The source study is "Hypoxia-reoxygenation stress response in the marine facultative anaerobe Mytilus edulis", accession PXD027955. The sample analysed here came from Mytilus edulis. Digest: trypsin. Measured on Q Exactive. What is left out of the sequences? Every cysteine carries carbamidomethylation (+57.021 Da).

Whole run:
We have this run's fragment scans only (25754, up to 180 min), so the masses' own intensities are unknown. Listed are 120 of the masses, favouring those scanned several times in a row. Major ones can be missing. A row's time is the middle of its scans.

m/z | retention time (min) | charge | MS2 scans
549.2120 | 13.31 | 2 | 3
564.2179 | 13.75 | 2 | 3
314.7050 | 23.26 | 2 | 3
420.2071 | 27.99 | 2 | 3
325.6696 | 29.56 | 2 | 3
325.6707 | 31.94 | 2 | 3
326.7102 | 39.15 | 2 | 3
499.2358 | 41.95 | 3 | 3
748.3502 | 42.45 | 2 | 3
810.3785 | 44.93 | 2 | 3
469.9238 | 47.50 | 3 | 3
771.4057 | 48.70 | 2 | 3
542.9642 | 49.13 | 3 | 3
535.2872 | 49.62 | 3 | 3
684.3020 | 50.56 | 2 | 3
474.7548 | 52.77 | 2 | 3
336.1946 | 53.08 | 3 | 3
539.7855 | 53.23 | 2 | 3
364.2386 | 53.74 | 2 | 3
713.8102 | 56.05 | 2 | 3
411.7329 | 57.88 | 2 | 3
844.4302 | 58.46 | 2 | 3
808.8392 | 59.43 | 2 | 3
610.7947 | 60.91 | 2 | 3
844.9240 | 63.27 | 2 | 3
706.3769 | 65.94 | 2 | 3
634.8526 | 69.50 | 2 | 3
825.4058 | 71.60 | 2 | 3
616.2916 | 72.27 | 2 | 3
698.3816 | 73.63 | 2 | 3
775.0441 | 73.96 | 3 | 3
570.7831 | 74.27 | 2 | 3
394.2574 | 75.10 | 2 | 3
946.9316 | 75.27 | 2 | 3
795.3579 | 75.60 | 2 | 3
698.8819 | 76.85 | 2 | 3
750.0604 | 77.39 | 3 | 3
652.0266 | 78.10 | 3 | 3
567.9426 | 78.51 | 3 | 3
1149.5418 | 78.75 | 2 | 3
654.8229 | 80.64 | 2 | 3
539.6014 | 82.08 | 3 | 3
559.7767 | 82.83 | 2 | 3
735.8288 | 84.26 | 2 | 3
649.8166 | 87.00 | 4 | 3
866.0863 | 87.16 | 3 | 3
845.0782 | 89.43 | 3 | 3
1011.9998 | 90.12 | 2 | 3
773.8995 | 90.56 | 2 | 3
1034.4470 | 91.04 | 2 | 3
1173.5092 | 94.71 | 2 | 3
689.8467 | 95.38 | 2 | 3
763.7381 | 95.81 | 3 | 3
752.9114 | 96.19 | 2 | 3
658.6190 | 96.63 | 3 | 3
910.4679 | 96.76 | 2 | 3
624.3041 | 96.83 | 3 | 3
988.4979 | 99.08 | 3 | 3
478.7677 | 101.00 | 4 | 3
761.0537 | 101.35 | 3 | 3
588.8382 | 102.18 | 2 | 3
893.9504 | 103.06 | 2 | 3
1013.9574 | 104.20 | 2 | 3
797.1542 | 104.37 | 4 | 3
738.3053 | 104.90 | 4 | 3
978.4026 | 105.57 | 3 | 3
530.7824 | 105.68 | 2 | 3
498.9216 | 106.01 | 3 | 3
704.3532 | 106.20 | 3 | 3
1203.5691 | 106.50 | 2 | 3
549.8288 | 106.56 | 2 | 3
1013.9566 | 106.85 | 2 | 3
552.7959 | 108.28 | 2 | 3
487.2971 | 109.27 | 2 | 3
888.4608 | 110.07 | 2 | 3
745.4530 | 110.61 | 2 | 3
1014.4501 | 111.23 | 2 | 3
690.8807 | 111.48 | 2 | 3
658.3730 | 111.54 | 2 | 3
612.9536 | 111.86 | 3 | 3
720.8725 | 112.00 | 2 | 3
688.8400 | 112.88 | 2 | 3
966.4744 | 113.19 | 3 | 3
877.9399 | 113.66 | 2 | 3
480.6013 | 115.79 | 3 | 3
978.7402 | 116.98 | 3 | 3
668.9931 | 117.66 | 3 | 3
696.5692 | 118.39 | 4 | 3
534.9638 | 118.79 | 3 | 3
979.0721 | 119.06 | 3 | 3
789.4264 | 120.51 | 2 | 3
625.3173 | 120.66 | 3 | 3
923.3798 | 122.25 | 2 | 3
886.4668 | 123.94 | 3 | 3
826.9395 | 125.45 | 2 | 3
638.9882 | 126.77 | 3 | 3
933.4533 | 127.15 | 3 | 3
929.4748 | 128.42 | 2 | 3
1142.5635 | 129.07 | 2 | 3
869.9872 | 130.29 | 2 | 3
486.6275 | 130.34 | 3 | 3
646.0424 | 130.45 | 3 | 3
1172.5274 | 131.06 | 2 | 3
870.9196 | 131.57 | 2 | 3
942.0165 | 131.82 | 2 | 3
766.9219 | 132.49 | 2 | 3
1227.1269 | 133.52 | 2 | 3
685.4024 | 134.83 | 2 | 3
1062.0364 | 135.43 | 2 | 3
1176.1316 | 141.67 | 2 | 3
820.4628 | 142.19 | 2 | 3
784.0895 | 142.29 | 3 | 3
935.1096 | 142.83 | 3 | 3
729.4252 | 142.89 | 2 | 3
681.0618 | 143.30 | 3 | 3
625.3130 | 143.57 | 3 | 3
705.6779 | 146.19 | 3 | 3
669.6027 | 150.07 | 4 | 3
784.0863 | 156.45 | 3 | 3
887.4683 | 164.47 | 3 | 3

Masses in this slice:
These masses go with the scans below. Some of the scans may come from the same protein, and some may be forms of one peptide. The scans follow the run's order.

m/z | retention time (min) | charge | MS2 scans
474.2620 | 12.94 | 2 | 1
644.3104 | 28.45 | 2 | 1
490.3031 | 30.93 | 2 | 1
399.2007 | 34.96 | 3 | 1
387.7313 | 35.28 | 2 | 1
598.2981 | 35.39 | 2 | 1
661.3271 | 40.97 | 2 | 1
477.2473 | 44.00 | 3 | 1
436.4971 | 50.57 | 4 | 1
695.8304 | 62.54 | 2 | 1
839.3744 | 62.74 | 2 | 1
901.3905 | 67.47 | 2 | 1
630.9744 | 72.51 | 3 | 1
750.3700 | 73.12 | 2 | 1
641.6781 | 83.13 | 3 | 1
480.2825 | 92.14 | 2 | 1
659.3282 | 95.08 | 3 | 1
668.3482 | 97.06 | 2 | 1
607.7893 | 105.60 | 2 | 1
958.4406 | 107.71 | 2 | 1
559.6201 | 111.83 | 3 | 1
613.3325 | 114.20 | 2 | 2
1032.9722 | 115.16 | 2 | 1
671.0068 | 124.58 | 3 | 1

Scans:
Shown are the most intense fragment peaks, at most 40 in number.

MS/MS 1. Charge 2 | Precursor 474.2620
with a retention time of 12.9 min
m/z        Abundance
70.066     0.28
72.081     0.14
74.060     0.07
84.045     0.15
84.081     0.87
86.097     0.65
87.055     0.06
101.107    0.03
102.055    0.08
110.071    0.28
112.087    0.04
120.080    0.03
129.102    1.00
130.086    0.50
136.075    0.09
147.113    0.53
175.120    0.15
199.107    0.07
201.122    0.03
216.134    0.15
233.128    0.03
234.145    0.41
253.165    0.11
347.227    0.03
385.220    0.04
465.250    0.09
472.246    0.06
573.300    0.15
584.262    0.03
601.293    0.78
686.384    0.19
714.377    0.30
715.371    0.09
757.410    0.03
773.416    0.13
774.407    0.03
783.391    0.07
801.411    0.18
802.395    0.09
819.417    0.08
Best candidate: LRDSELSK
ID confidence: almost certain
Other possibilities: none close
From: protein-tyrosine-phosphatase (MEDL_45482, A0A8S3TGL1)
Marked peaks: Imm-E-H2O = 84.05; Imm-K-NH3 = 84.08; Imm-L/I = 86.10; Imm-K = 101.11; Imm-E = 102.06; Imm-R-NH3 = 112.09; y1-H2O = 129.10; y1-NH3 = 130.09; y1 = 147.11; internal LS = 201.12; y2-H2O = 216.13; y2 = 234.15; b2-NH3 = 253.17; y3 = 347.23; b3 = 385.22; prec-H2O++ = 465.25; b4 = 472.25; a5 = 573.30; b5-NH3 = 584.26; b5 = 601.29; a6 = 686.38; b6 = 714.38; a7 = 773.42; b7-H2O = 783.39; b7 = 801.41

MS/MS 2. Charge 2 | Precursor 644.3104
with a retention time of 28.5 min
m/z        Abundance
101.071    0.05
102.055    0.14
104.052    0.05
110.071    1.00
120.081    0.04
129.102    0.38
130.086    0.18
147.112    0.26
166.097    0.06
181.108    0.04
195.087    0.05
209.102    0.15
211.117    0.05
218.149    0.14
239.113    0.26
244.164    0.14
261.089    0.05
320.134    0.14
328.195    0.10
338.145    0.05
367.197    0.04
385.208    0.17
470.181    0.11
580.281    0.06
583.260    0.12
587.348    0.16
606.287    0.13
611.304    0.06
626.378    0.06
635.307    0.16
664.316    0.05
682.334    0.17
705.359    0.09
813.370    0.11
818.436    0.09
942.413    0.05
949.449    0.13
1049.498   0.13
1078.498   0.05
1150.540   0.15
Best candidate: HTCAIVMEQAK
ID confidence: almost certain
Other possibilities: none close
From: Glutamine synthetase (MEDL_53446, A0A8S3UFI2)
Marked peaks: Imm-Q = 101.07; Imm-E = 102.06; Imm-M = 104.05; Imm-H = 110.07; y1-H2O = 129.10; y1-NH3 = 130.09; y1 = 147.11; a2 = 211.12; y2 = 218.15; b2 = 239.11; internal ME = 261.09; y3-H2O = 328.20; b4 = 470.18; b5 = 583.26; y5 = 606.29; prec-H2O++ = 635.31; b6-H2O = 664.32; b6 = 682.33; y6 = 705.36; b7 = 813.37; y7 = 818.44; b8 = 942.41; y9 = 1049.50; y10 = 1150.54

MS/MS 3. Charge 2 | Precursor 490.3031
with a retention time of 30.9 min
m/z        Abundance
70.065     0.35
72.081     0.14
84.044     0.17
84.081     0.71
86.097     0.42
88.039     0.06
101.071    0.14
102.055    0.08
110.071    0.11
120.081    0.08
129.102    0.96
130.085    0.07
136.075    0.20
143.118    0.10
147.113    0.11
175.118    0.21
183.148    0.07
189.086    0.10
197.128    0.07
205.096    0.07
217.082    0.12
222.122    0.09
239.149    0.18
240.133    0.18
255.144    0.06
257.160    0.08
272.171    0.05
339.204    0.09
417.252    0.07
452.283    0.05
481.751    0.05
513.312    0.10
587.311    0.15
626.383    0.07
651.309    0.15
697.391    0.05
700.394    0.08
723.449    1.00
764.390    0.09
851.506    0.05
Best candidate: KQPIQLPR
ID confidence: almost certain
Other possibilities: none close
From: DBNL (MEDL_67704, A0A8S3VMV7)
Marked peaks: Imm-P = 70.07; Imm-Q-NH3 = 84.04; Imm-K-NH3 = 84.08; Imm-L/I = 86.10; Imm-Q = 101.07; y1 = 175.12; b2-H2O = 239.15; b2-NH3 = 240.13; y2-NH3 = 255.14; b2 = 257.16; y2 = 272.17; internal QPI = 339.20; internal PIQL = 452.28; y4 = 513.31; y6 = 723.45; y7 = 851.51

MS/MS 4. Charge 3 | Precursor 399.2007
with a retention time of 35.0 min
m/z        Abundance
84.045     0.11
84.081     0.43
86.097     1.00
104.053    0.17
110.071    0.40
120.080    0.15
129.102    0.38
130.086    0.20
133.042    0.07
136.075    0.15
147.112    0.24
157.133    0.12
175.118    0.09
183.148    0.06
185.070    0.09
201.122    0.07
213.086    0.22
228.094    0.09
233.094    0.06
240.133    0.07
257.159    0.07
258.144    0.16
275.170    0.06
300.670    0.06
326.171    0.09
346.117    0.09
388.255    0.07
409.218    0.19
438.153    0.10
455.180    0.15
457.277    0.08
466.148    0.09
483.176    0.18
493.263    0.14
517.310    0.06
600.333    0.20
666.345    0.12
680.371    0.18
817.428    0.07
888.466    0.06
Best candidate: CANHLPDIQK
ID confidence: almost certain
Other possibilities: none close
From: DBNL (MEDL_67704, A0A8S3VMV7)
Marked peaks: Imm-Q-NH3 = 84.05; Imm-K-NH3 = 84.08; Imm-L/I = 86.10; Imm-H = 110.07; y1-H2O = 129.10; y1-NH3 = 130.09; a1 = 133.04; y1 = 147.11; internal PD = 213.09; y2-H2O = 257.16; y2-NH3 = 258.14; y2 = 275.17; y5++ = 300.67; internal LPD = 326.17; b3 = 346.12; y3 = 388.26; a4 = 455.18; b4-NH3 = 466.15; b4 = 483.18; y5 = 600.33

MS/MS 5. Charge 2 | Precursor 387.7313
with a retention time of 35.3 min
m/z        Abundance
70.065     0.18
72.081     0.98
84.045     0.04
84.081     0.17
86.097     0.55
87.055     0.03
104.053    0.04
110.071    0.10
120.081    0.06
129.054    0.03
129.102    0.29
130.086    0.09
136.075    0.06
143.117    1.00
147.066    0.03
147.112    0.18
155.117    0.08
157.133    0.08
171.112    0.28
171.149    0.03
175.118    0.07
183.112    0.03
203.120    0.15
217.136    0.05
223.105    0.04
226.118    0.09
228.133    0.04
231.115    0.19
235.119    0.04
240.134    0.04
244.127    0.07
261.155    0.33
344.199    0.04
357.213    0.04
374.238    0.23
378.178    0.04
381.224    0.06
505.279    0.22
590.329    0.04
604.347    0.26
Best candidate: AVVMLNK
ID confidence: almost certain
Other possibilities: none close
From: protein-tyrosine-phosphatase (MEDL_45482, A0A8S3TGL1)
Marked peaks: Imm-V = 72.08; Imm-K-NH3 = 84.08; Imm-L/I = 86.10; Imm-N = 87.06; Imm-M = 104.05; y1-H2O = 129.10; y1-NH3 = 130.09; a2 = 143.12; y1 = 147.11; b2 = 171.11; internal VM-CO = 203.12; internal LN = 228.13; internal VM = 231.12; y2-NH3 = 244.13; y2 = 261.16; internal VML = 344.20; y3-NH3 = 357.21; y3 = 374.24; y4 = 505.28; y5 = 604.35

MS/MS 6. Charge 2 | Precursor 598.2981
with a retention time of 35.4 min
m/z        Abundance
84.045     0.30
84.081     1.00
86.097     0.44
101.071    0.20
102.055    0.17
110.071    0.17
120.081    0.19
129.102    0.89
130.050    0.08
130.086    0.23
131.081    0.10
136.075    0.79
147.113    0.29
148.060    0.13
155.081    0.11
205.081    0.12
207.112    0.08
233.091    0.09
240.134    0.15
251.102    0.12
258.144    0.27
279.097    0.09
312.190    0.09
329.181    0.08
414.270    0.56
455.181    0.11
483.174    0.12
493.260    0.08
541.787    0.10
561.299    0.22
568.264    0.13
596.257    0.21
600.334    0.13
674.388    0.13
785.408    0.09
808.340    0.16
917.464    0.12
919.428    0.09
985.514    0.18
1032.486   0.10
The same neutral mass as scan 4, at another charge and at about the same time. The peaks in common include that scan's b4, y1 and y5.
Best candidate: CANHLPDIQK
ID confidence: highly likely
Other possibilities: none close
From: DBNL (MEDL_67704, A0A8S3VMV7)
Marked peaks: Imm-Q-NH3 = 84.05; Imm-K-NH3 = 84.08; Imm-L/I = 86.10; Imm-Q = 101.07; Imm-H = 110.07; y1-H2O = 129.10; y1-NH3 = 130.09; y1 = 147.11; y2-NH3 = 258.14; a4 = 455.18; b4 = 483.17; a5 = 568.26; b5 = 596.26; y5 = 600.33; b7 = 808.34

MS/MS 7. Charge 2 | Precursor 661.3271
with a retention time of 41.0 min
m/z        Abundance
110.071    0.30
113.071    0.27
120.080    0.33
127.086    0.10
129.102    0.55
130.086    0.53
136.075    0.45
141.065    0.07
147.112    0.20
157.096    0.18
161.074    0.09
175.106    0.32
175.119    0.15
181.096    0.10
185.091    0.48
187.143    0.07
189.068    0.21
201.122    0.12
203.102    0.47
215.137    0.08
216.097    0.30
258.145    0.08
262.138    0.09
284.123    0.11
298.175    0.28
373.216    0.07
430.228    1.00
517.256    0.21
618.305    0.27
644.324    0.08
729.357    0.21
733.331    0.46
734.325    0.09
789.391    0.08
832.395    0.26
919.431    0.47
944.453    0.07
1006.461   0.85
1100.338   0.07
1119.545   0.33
Best candidate: TTLSSVDTSPGEK
ID confidence: almost certain
Other possibilities: none close
From: ADP-ribosylation factor GTPase-activating protein 1 (MEDL_34592, A0A8S3SWH1)
Marked peaks: y1-H2O = 129.10; y1-NH3 = 130.09; y1 = 147.11; a2 = 175.11; b2-H2O = 185.09; internal TL-CO = 187.14; internal LS = 201.12; b2 = 203.10; internal TL = 215.14; y2-H2O = 258.15; internal PGE = 284.12; b3-H2O = 298.18; y4 = 430.23; y5 = 517.26; y6 = 618.31; y7 = 733.33; y8 = 832.40; y9 = 919.43; y10 = 1006.46; y11 = 1119.55

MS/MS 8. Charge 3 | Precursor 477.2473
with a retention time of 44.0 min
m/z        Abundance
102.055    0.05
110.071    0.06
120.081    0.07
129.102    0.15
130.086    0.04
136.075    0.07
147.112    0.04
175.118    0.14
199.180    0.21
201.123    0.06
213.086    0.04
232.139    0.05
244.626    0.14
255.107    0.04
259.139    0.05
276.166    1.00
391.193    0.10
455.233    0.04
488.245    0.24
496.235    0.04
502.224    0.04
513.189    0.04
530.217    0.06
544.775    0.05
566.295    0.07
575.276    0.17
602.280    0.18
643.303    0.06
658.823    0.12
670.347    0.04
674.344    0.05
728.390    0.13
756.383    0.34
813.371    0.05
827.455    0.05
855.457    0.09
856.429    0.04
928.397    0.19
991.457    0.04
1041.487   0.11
Best candidate: LIDREEVSPDTR
ID confidence: almost certain
Other possibilities: none close
From: NADH-cytochrome b5 reductase (MEDL_24810, A0A8S3RX71)
Marked peaks: Imm-E = 102.06; y1 = 175.12; a2 = 199.18; internal PD = 213.09; y4++ = 244.63; y2-NH3 = 259.14; y2 = 276.17; y3 = 391.19; y4 = 488.25; internal DREE = 530.22; y5 = 575.28; y10++ = 602.28; y11++ = 658.82; y6 = 674.34; a6 = 728.39; b6 = 756.38; a7 = 827.46; b7 = 855.46

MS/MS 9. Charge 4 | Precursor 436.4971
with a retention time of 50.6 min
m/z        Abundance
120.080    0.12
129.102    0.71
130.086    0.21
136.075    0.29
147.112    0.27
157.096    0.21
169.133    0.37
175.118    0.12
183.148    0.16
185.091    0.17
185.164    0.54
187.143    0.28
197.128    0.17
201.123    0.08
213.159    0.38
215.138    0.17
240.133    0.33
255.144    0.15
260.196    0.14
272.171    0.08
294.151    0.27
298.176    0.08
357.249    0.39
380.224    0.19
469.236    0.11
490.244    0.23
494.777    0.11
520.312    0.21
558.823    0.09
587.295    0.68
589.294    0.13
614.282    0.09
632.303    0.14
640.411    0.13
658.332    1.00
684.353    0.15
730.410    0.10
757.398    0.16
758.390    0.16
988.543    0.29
Best candidate: SPVTLEKPDQKYPLK
ID confidence: almost certain
Other possibilities: none close
From: NADH-cytochrome b5 reductase (MEDL_24810, A0A8S3RX71)
Marked peaks: y1-H2O = 129.10; y1-NH3 = 130.09; Imm-Y = 136.08; y1 = 147.11; a2 = 157.10; b2 = 185.09; y2 = 260.20; internal PVT = 298.18; y3 = 357.25; y6-NH3++ = 380.22; internal KPDQ = 469.24; y8++ = 494.78; y4 = 520.31; y9++ = 558.82; internal PDQKY = 632.30; y12++ = 730.41; y8 = 988.54

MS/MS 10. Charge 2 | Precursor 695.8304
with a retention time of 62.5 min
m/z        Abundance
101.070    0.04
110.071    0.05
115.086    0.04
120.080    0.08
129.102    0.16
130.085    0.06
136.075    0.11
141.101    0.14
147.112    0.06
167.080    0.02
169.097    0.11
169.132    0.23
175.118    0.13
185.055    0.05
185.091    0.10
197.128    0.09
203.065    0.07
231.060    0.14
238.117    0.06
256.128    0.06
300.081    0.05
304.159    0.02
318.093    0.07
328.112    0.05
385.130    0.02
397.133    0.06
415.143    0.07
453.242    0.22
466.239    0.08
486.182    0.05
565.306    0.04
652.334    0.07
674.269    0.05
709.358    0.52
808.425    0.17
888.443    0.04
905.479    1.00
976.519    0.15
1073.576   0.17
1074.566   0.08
Best candidate: DDSPAPVGSVYQR
ID confidence: almost certain
Other possibilities: none close
From: DBNL (MEDL_67704, A0A8S3VMV7)
Marked peaks: Imm-Q = 101.07; Imm-Y = 136.08; internal PA-CO = 141.10; internal SP-H2O = 167.08; internal PA = 169.10; internal PV-CO = 169.13; y1 = 175.12; internal SP = 185.09; internal PV = 197.13; a2 = 203.07; b2 = 231.06; internal SPA-H2O = 238.12; internal SPA = 256.13; b3-H2O = 300.08; b3 = 318.09; b4-H2O = 397.13; b4 = 415.14; y8++ = 453.24; y3 = 466.24; b5 = 486.18; y4 = 565.31; y5 = 652.33; y6 = 709.36; y7 = 808.43; y8-NH3 = 888.44; y8 = 905.48; y9 = 976.52; y10 = 1073.58

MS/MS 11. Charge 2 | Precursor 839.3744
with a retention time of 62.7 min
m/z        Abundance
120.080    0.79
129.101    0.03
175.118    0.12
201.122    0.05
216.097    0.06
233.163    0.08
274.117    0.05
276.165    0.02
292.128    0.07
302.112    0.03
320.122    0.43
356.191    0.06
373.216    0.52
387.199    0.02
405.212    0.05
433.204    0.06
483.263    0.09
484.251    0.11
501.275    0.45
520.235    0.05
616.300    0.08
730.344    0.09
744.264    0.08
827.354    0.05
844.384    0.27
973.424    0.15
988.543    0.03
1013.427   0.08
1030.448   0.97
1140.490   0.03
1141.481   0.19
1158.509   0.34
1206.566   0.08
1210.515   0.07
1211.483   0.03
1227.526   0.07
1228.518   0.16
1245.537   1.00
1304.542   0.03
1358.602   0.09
Best candidate: GDFLSQGENNDQPTR
ID confidence: almost certain
Other possibilities: none close
From: DBNL (MEDL_67704, A0A8S3VMV7)
Marked peaks: Imm-F = 120.08; y1 = 175.12; internal LS = 201.12; internal SQ = 216.10; y2 = 276.17; a3 = 292.13; b3-H2O = 302.11; b3 = 320.12; y3-NH3 = 356.19; y3 = 373.22; a4 = 405.21; b4 = 433.20; y4-H2O = 483.26; y4-NH3 = 484.25; y4 = 501.28; b5 = 520.24; y5 = 616.30; y6 = 730.34; y7-NH3 = 827.35; y7 = 844.38; y8 = 973.42; y9-NH3 = 1013.43; y9 = 1030.45; y10-H2O = 1140.49; y10-NH3 = 1141.48; y10 = 1158.51; y11-H2O = 1227.53; y11-NH3 = 1228.52; y11 = 1245.54

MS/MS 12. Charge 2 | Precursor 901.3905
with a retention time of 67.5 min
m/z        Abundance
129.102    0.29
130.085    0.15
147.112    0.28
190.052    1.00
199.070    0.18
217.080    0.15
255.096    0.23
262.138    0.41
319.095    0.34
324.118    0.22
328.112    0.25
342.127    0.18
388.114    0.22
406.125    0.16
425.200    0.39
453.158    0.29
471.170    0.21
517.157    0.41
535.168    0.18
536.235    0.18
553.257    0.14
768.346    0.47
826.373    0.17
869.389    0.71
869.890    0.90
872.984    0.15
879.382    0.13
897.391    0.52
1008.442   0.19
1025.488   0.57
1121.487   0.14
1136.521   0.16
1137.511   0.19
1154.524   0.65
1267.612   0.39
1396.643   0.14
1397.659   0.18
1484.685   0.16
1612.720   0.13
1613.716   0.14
Best candidate: (+42.01)-M(+15.99)ESEIEKESQQYDK
ID confidence: almost certain
Other possibilities: none close
From: protein-tyrosine-phosphatase (MEDL_45482, A0A8S3TGL1)
Marked peaks: y1-H2O = 129.10; y1-NH3 = 130.09; y1 = 147.11; b1 = 190.05; internal ES-H2O = 199.07; internal ES = 217.08; b2-CH4SO = 255.10; y2 = 262.14; b2 = 319.10; b3-CH4SO = 342.13; b3-H2O = 388.11; b3 = 406.13; y3 = 425.20; b4-CH4SO = 471.17; b4-H2O = 517.16; b4 = 535.17; y4-NH3 = 536.24; y4 = 553.26; y6 = 768.35; prec-CH4SO++ = 869.39; prec-CH4SO++ isotope = 869.89; y7-H2O = 879.38; y7 = 897.39; y8 = 1025.49; y9-H2O = 1136.52; y9-NH3 = 1137.51; y9 = 1154.52; y10 = 1267.61; y11 = 1396.64; y11 isotope = 1397.66; y13 = 1612.72; y13 isotope = 1613.72

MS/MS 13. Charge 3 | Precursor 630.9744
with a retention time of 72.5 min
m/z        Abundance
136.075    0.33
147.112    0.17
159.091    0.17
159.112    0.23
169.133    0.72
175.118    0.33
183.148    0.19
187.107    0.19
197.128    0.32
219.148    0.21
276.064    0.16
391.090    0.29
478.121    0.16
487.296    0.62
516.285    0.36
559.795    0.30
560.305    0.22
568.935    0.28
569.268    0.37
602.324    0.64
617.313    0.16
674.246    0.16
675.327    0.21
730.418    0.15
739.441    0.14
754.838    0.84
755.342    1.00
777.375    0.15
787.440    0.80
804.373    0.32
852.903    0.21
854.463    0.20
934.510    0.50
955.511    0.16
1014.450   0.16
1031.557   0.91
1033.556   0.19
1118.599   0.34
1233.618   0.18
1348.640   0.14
Best candidate: VSPVCDDSPFGKDIQAR
ID confidence: almost certain
Other possibilities: none close
From: Uncharacterized protein (MEDL_24099, A0A8S3RLA1)
Marked peaks: a2 = 159.11; internal PV-CO = 169.13; y1 = 175.12; b2 = 187.11; internal PV = 197.13; internal CD = 276.06; internal CDD = 391.09; internal CDDS = 478.12; y4 = 487.30; y9++ = 516.29; y10++ = 559.80; y15+++ = 568.94; y15+++ isotope = 569.27; y5 = 602.32; y11++ = 617.31; internal PVCDDS = 674.25; y6 = 730.42; y13++ = 754.84; y13++ isotope = 755.34; y7 = 787.44; y14++ = 804.37; y15++ = 852.90; y8 = 934.51; y9 = 1031.56; y10 = 1118.60; y11 = 1233.62; y12 = 1348.64

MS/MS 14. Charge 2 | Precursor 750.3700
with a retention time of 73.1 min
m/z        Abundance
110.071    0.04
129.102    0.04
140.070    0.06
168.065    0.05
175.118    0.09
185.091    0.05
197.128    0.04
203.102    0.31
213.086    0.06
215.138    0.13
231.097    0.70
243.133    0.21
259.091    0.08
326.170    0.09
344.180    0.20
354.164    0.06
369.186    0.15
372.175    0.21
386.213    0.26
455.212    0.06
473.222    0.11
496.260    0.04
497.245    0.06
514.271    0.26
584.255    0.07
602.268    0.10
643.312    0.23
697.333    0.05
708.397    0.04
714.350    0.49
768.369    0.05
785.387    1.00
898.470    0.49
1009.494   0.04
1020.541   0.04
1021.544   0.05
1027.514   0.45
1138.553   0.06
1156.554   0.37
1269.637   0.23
Best candidate: TELEEIAAEQPNR
ID confidence: almost certain
Other possibilities: none close
From: NADH-cytochrome b5 reductase (MEDL_24810, A0A8S3RX71)
Marked peaks: y1 = 175.12; a2 = 203.10; b2-H2O = 213.09; internal EL-CO = 215.14; b2 = 231.10; internal EL = 243.13; internal EE = 259.09; b3-H2O = 326.17; b3 = 344.18; internal ELE-H2O = 354.16; y3-NH3 = 369.19; internal ELE = 372.18; y3 = 386.21; b4-H2O = 455.21; b4 = 473.22; y4-H2O = 496.26; y4-NH3 = 497.25; y4 = 514.27; b5-H2O = 584.26; b5 = 602.27; y5 = 643.31; b6-H2O = 697.33; y6 = 714.35; b7-H2O = 768.37; y7 = 785.39; y8 = 898.47; y9-H2O = 1009.49; y9 = 1027.51; y10-H2O = 1138.55; y10 = 1156.55; y11 = 1269.64

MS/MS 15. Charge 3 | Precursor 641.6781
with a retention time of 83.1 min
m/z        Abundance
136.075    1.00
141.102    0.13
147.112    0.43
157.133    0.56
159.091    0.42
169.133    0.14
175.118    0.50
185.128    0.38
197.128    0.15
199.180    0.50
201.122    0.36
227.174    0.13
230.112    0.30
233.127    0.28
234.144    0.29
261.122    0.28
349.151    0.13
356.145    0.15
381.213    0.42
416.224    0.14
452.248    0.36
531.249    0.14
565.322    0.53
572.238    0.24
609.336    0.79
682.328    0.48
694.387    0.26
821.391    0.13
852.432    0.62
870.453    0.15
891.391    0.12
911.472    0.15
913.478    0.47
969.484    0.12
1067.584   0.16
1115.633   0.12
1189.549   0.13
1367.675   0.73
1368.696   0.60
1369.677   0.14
Best candidate: IASGVKPEEVGYQLAFSK
ID confidence: almost certain
Other possibilities: none close
From: EXOC1 (MEDL_20355, A0A8S3RGS6)
Marked peaks: Imm-Y = 136.08; y1 = 147.11; a2 = 157.13; b2 = 185.13; y2 = 234.14; internal GYQ = 349.15; internal PEE = 356.15; y3 = 381.21; y4 = 452.25; b9 = 911.47; y8 = 913.48; b11 = 1067.58; y12 = 1367.68

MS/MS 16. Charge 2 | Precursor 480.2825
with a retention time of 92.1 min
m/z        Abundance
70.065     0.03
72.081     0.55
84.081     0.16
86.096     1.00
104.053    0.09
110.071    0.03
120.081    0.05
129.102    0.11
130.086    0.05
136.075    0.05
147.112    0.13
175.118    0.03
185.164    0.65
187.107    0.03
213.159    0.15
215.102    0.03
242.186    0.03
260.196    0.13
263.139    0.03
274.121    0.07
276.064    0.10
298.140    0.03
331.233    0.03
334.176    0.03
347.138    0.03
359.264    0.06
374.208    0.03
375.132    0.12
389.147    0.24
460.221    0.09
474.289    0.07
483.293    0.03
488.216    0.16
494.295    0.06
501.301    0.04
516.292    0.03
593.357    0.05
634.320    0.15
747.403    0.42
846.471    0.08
Best candidate: LVLCDVLK
ID confidence: almost certain
Other possibilities: none close
From: Glutamine synthetase (MEDL_53446, A0A8S3UFI2)
Marked peaks: Imm-V = 72.08; Imm-K-NH3 = 84.08; Imm-L/I = 86.10; y1-H2O = 129.10; y1-NH3 = 130.09; y1 = 147.11; a2 = 185.16; internal DV-CO = 187.11; b2 = 213.16; internal DV = 215.10; y2-H2O = 242.19; y2 = 260.20; internal LC = 274.12; internal CD = 276.06; y3 = 359.26; y6++ = 374.21; internal CDV = 375.13; internal LCD = 389.15; y4 = 474.29; internal VLCD = 488.22; y5 = 634.32; y6 = 747.40; y7 = 846.47

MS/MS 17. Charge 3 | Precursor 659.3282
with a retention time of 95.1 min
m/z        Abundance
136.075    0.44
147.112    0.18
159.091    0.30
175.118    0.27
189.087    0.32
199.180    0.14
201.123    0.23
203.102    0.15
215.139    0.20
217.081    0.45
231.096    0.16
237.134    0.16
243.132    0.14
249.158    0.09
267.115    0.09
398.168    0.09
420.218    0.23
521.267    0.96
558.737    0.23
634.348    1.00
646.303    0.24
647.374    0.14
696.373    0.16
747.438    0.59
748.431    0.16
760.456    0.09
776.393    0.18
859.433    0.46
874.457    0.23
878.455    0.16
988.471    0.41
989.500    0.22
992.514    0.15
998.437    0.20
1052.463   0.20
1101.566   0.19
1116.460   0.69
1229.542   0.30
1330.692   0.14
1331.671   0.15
Best candidate: M(+15.99)FTIHPDEEIILTTSGR
ID confidence: highly likely
Other possibilities: none close
From: Uncharacterized protein (MEDL_24099, A0A8S3RLA1)
Marked peaks: y1 = 175.12; internal TS = 189.09; internal TT = 203.10; internal TI = 215.14; internal EI = 243.13; a2 = 267.12; y4 = 420.22; y5 = 521.27; b9++ = 558.74; y6 = 634.35; b5 = 646.30; y7 = 747.44; b9-CH4SO = 1052.46; y10-NH3 = 1101.57; b9 = 1116.46; b10 = 1229.54; y12 = 1330.69

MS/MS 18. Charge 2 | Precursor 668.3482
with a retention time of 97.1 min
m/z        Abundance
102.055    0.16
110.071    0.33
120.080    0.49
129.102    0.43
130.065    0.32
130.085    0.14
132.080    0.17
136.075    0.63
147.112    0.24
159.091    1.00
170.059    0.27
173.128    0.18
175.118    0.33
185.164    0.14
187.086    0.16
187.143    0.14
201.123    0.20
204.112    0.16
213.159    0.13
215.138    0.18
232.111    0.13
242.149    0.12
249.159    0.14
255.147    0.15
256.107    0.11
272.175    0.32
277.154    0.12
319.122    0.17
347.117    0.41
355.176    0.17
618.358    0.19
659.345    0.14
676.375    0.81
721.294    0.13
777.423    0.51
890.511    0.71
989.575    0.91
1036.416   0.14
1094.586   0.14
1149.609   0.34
Best candidate: WCVLTPQYLR
ID confidence: almost certain
Other possibilities: none close
From: SWAP70 (MEDL_50662, A0A8S3U3N0)
Marked peaks: Imm-Y = 136.08; Imm-W = 159.09; y1 = 175.12; internal VL-CO = 185.16; internal LT-CO = 187.14; internal VL = 213.16; internal LT = 215.14; internal YL-CO = 249.16; internal YL = 277.15; a2 = 319.12; b2 = 347.12; prec-H2O++ = 659.35; y5 = 676.38; y6 = 777.42; y7 = 890.51; y8 = 989.58; y9 = 1149.61

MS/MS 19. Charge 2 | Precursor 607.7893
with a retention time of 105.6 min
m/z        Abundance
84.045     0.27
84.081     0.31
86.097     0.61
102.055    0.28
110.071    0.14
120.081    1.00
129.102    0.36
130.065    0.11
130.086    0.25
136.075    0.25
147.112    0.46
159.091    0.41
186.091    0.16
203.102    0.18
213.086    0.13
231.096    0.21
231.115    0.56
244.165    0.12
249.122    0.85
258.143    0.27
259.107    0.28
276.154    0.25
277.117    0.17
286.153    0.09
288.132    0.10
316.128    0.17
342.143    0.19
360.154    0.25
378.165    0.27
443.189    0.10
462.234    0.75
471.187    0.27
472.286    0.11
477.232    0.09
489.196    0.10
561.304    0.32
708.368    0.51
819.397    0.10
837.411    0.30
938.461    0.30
Best candidate: EFTEFVWEK
ID confidence: almost certain
Other possibilities: none close
From: SWAP70 (MEDL_50662, A0A8S3U3N0)
Marked peaks: Imm-E-H2O = 84.05; Imm-K-NH3 = 84.08; a1 = 102.06; Imm-F = 120.08; y1-H2O = 129.10; y1-NH3 = 130.09; y1 = 147.11; Imm-W = 159.09; internal TE-CO = 203.10; internal TE-H2O = 213.09; internal TE = 231.10; a2 = 249.12; y2-H2O = 258.14; b2-H2O = 259.11; y2 = 276.15; b2 = 277.12; internal VW = 286.15; internal WE-CO = 288.13; internal WE = 316.13; b3-H2O = 360.15; b3 = 378.17; y3 = 462.23; internal TEFV = 477.23; b4-H2O = 489.20; y4 = 561.30; y5 = 708.37; y6-H2O = 819.40; y6 = 837.41; y7 = 938.46

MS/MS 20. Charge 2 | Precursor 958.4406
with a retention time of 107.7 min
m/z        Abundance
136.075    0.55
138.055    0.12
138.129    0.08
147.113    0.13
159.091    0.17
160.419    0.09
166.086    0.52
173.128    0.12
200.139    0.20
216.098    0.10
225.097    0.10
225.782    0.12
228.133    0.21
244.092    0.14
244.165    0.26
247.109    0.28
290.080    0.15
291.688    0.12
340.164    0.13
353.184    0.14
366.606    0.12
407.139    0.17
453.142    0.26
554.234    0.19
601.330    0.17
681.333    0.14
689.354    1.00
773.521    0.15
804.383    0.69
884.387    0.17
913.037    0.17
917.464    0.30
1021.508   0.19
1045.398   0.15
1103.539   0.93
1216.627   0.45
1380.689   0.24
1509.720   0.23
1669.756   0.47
Best candidate: VM(+15.99)CEYLWIDGTGEGIR with an M+1 precursor
ID confidence: highly likely
Other possibilities: none close
From: Glutamine synthetase (MEDL_53446, A0A8S3UFI2)
Marked peaks: Imm-Y = 136.08; Imm-W = 159.09; internal GTG = 216.10; internal GEG = 244.09; b2 = 247.11; internal CE = 290.08; b3 = 407.14; internal CEY = 453.14; y7 = 689.35; y8 = 804.38; y9 = 917.46; y10 = 1103.54; y11 = 1216.63

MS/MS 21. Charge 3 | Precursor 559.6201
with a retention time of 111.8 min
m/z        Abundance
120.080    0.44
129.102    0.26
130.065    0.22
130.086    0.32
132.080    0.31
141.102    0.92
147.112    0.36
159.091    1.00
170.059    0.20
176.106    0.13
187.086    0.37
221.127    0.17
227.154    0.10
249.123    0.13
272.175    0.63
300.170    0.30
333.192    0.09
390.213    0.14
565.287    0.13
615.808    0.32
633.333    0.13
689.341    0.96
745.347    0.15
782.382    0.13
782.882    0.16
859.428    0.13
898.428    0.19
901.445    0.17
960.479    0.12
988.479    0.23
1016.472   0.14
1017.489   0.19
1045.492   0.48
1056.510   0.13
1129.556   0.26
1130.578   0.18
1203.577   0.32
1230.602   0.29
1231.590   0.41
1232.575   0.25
Best candidate: LWFTLDRPEEGWK
ID confidence: almost certain
Other possibilities: none close
From: NADH-cytochrome b5 reductase (MEDL_24810, A0A8S3RX71)
Marked peaks: Imm-F = 120.08; y1-H2O = 129.10; y1-NH3 = 130.09; y1 = 147.11; Imm-W = 159.09; internal FT-CO = 221.13; internal FT = 249.12; a2 = 272.18; b2 = 300.17; y2 = 333.19; y3 = 390.21; y9++ = 565.29; y10++ = 615.81; y11++ = 689.34; y6 = 745.35; y12++ = 782.38; y12++ isotope = 782.88; y7 = 901.45; y8 = 1016.47; y9 = 1129.56; y10 = 1230.60

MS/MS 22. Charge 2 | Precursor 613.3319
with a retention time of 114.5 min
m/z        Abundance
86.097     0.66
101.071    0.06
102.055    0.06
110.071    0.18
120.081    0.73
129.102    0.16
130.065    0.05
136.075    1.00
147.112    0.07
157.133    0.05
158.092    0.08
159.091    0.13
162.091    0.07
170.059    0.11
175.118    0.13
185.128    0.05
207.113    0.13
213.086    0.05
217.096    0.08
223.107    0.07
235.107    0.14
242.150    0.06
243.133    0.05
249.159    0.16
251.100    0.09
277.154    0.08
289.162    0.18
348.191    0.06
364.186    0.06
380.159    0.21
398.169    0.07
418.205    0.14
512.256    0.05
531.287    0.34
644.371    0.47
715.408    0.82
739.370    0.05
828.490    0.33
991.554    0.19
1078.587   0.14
Best candidate: FSYLAIIEGGR
ID confidence: almost certain
Other possibilities: none close
From: protein-tyrosine-phosphatase (MEDL_45482, A0A8S3TGL1)
Marked peaks: Imm-L/I = 86.10; Imm-E = 102.06; Imm-F = 120.08; Imm-Y = 136.08; internal LA-CO = 157.13; y1-NH3 = 158.09; y1 = 175.12; internal LA = 185.13; a2 = 207.11; b2-H2O = 217.10; internal SY-CO = 223.11; b2 = 235.11; internal IE = 243.13; internal YL-CO = 249.16; internal SY = 251.10; internal YL = 277.15; y3 = 289.16; internal YLA = 348.19; internal SYL = 364.19; b3-H2O = 380.16; b3 = 398.17; y4 = 418.21; y5 = 531.29; y6 = 644.37; y7 = 715.41; y8 = 828.49; y9 = 991.55; y10 = 1078.59

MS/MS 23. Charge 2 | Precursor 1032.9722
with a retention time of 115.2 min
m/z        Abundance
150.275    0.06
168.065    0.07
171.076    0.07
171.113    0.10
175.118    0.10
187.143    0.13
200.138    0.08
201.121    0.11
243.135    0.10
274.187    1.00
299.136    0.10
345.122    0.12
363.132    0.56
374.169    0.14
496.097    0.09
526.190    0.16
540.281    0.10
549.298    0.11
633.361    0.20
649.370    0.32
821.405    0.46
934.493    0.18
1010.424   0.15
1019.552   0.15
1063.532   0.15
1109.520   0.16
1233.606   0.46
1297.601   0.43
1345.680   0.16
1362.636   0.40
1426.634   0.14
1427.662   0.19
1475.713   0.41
Best candidate: M(+15.99)SQYLESM(+15.99)EIGDFIDVR
ID confidence: highly likely
Other possibilities: none close
From: NADH-cytochrome b5 reductase (MEDL_24810, A0A8S3RX71)
Marked peaks: b2-CH4SO = 171.08; internal IG = 171.11; y1 = 175.12; internal LE = 243.14; y2 = 274.19; b3-H2O = 345.12; b3 = 363.13; b4 = 526.19; y5 = 649.37; y7 = 821.41; y8 = 934.49; y9 = 1063.53; y11-CH4SO = 1233.61; y11 = 1297.60; y12-CH4SO = 1362.64; y12 = 1426.63

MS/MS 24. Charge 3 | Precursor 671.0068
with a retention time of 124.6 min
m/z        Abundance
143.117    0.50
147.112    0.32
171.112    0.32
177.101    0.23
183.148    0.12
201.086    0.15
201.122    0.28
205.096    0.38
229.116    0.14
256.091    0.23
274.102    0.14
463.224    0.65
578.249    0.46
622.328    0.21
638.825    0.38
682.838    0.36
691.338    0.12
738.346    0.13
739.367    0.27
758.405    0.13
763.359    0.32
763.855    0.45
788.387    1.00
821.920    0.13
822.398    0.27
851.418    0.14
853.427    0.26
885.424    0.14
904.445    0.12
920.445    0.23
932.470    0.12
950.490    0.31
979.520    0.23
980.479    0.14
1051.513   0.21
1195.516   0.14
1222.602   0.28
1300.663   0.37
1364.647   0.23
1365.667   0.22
Best candidate: unidentified

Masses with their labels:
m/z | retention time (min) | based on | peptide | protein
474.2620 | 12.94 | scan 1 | LRDSELSK | protein-tyrosine-phosphatase (A0A8S3TGL1)
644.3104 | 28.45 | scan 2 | HTCAIVMEQAK | Glutamine synthetase (A0A8S3UFI2)
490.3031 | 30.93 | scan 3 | KQPIQLPR | DBNL (A0A8S3VMV7)
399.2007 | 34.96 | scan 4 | CANHLPDIQK | DBNL (A0A8S3VMV7)
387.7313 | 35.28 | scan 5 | AVVMLNK | protein-tyrosine-phosphatase (A0A8S3TGL1)
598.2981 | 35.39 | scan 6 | CANHLPDIQK | DBNL (A0A8S3VMV7)
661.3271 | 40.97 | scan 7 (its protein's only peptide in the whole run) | TTLSSVDTSPGEK | ADP-ribosylation factor GTPase-activating protein 1 (A0A8S3SWH1) (rests on one peptide)
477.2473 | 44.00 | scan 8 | LIDREEVSPDTR | NADH-cytochrome b5 reductase (A0A8S3RX71)
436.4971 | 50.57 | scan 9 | SPVTLEKPDQKYPLK | NADH-cytochrome b5 reductase (A0A8S3RX71)
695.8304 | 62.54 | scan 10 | DDSPAPVGSVYQR | DBNL (A0A8S3VMV7)
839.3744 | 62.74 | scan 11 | GDFLSQGENNDQPTR | DBNL (A0A8S3VMV7)
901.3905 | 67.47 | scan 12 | (+42.01)-M(+15.99)ESEIEKESQQYDK | protein-tyrosine-phosphatase (A0A8S3TGL1)
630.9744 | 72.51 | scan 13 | VSPVCDDSPFGKDIQAR | Uncharacterized protein (A0A8S3RLA1)
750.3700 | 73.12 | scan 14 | TELEEIAAEQPNR | NADH-cytochrome b5 reductase (A0A8S3RX71)
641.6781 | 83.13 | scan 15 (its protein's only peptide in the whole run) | IASGVKPEEVGYQLAFSK | EXOC1 (A0A8S3RGS6) (rests on one peptide)
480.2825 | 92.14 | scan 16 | LVLCDVLK | Glutamine synthetase (A0A8S3UFI2)
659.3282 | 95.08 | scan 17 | M(+15.99)FTIHPDEEIILTTSGR | Uncharacterized protein (A0A8S3RLA1)
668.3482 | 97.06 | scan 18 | WCVLTPQYLR | SWAP70 (A0A8S3U3N0)
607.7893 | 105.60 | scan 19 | EFTEFVWEK | SWAP70 (A0A8S3U3N0)
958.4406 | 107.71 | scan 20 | VM(+15.99)CEYLWIDGTGEGIR with an M+1 precursor | Glutamine synthetase (A0A8S3UFI2)
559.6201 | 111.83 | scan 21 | LWFTLDRPEEGWK | NADH-cytochrome b5 reductase (A0A8S3RX71)
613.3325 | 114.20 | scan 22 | FSYLAIIEGGR | protein-tyrosine-phosphatase (A0A8S3TGL1)
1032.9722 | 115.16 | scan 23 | M(+15.99)SQYLESM(+15.99)EIGDFIDVR | NADH-cytochrome b5 reductase (A0A8S3RX71)
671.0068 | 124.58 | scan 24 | unknown | -

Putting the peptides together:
- Scans 1, 5, 12 and 22: 4 peptides of protein-tyrosine-phosphatase (MEDL_45482, A0A8S3TGL1). These scans cover residues 1-14, 114-120, 281-291 and 390-397 of its 432 residues.
- Scans 2, 16 and 20: 3 peptides of Glutamine synthetase (MEDL_53446, A0A8S3UFI2). These scans cover residues 58-73, 128-135 and 147-157 of its 395 residues.
- Scans 3, 4, 6, 10 and 11: 4 peptides of DBNL (MEDL_67704, A0A8S3VMV7). These scans cover residues 130-139, 184-196 and 334-356 of its 548 residues.
- Scans 8, 9, 14, 21 and 23: 5 peptides of NADH-cytochrome b5 reductase (MEDL_24810, A0A8S3RX71). These scans cover residues 37-63, 132-148, 225-237 and 240-252 of its 306 residues.
- Scans 13 and 17: 2 peptides of Uncharacterized protein (MEDL_24099, A0A8S3RLA1). These scans cover residues 359-375 and 473-489 of its 721 residues.
- Scans 18 and 19: 2 peptides of SWAP70 (MEDL_50662, A0A8S3U3N0). These scans cover residues 242-251 and 520-528 of its 1497 residues.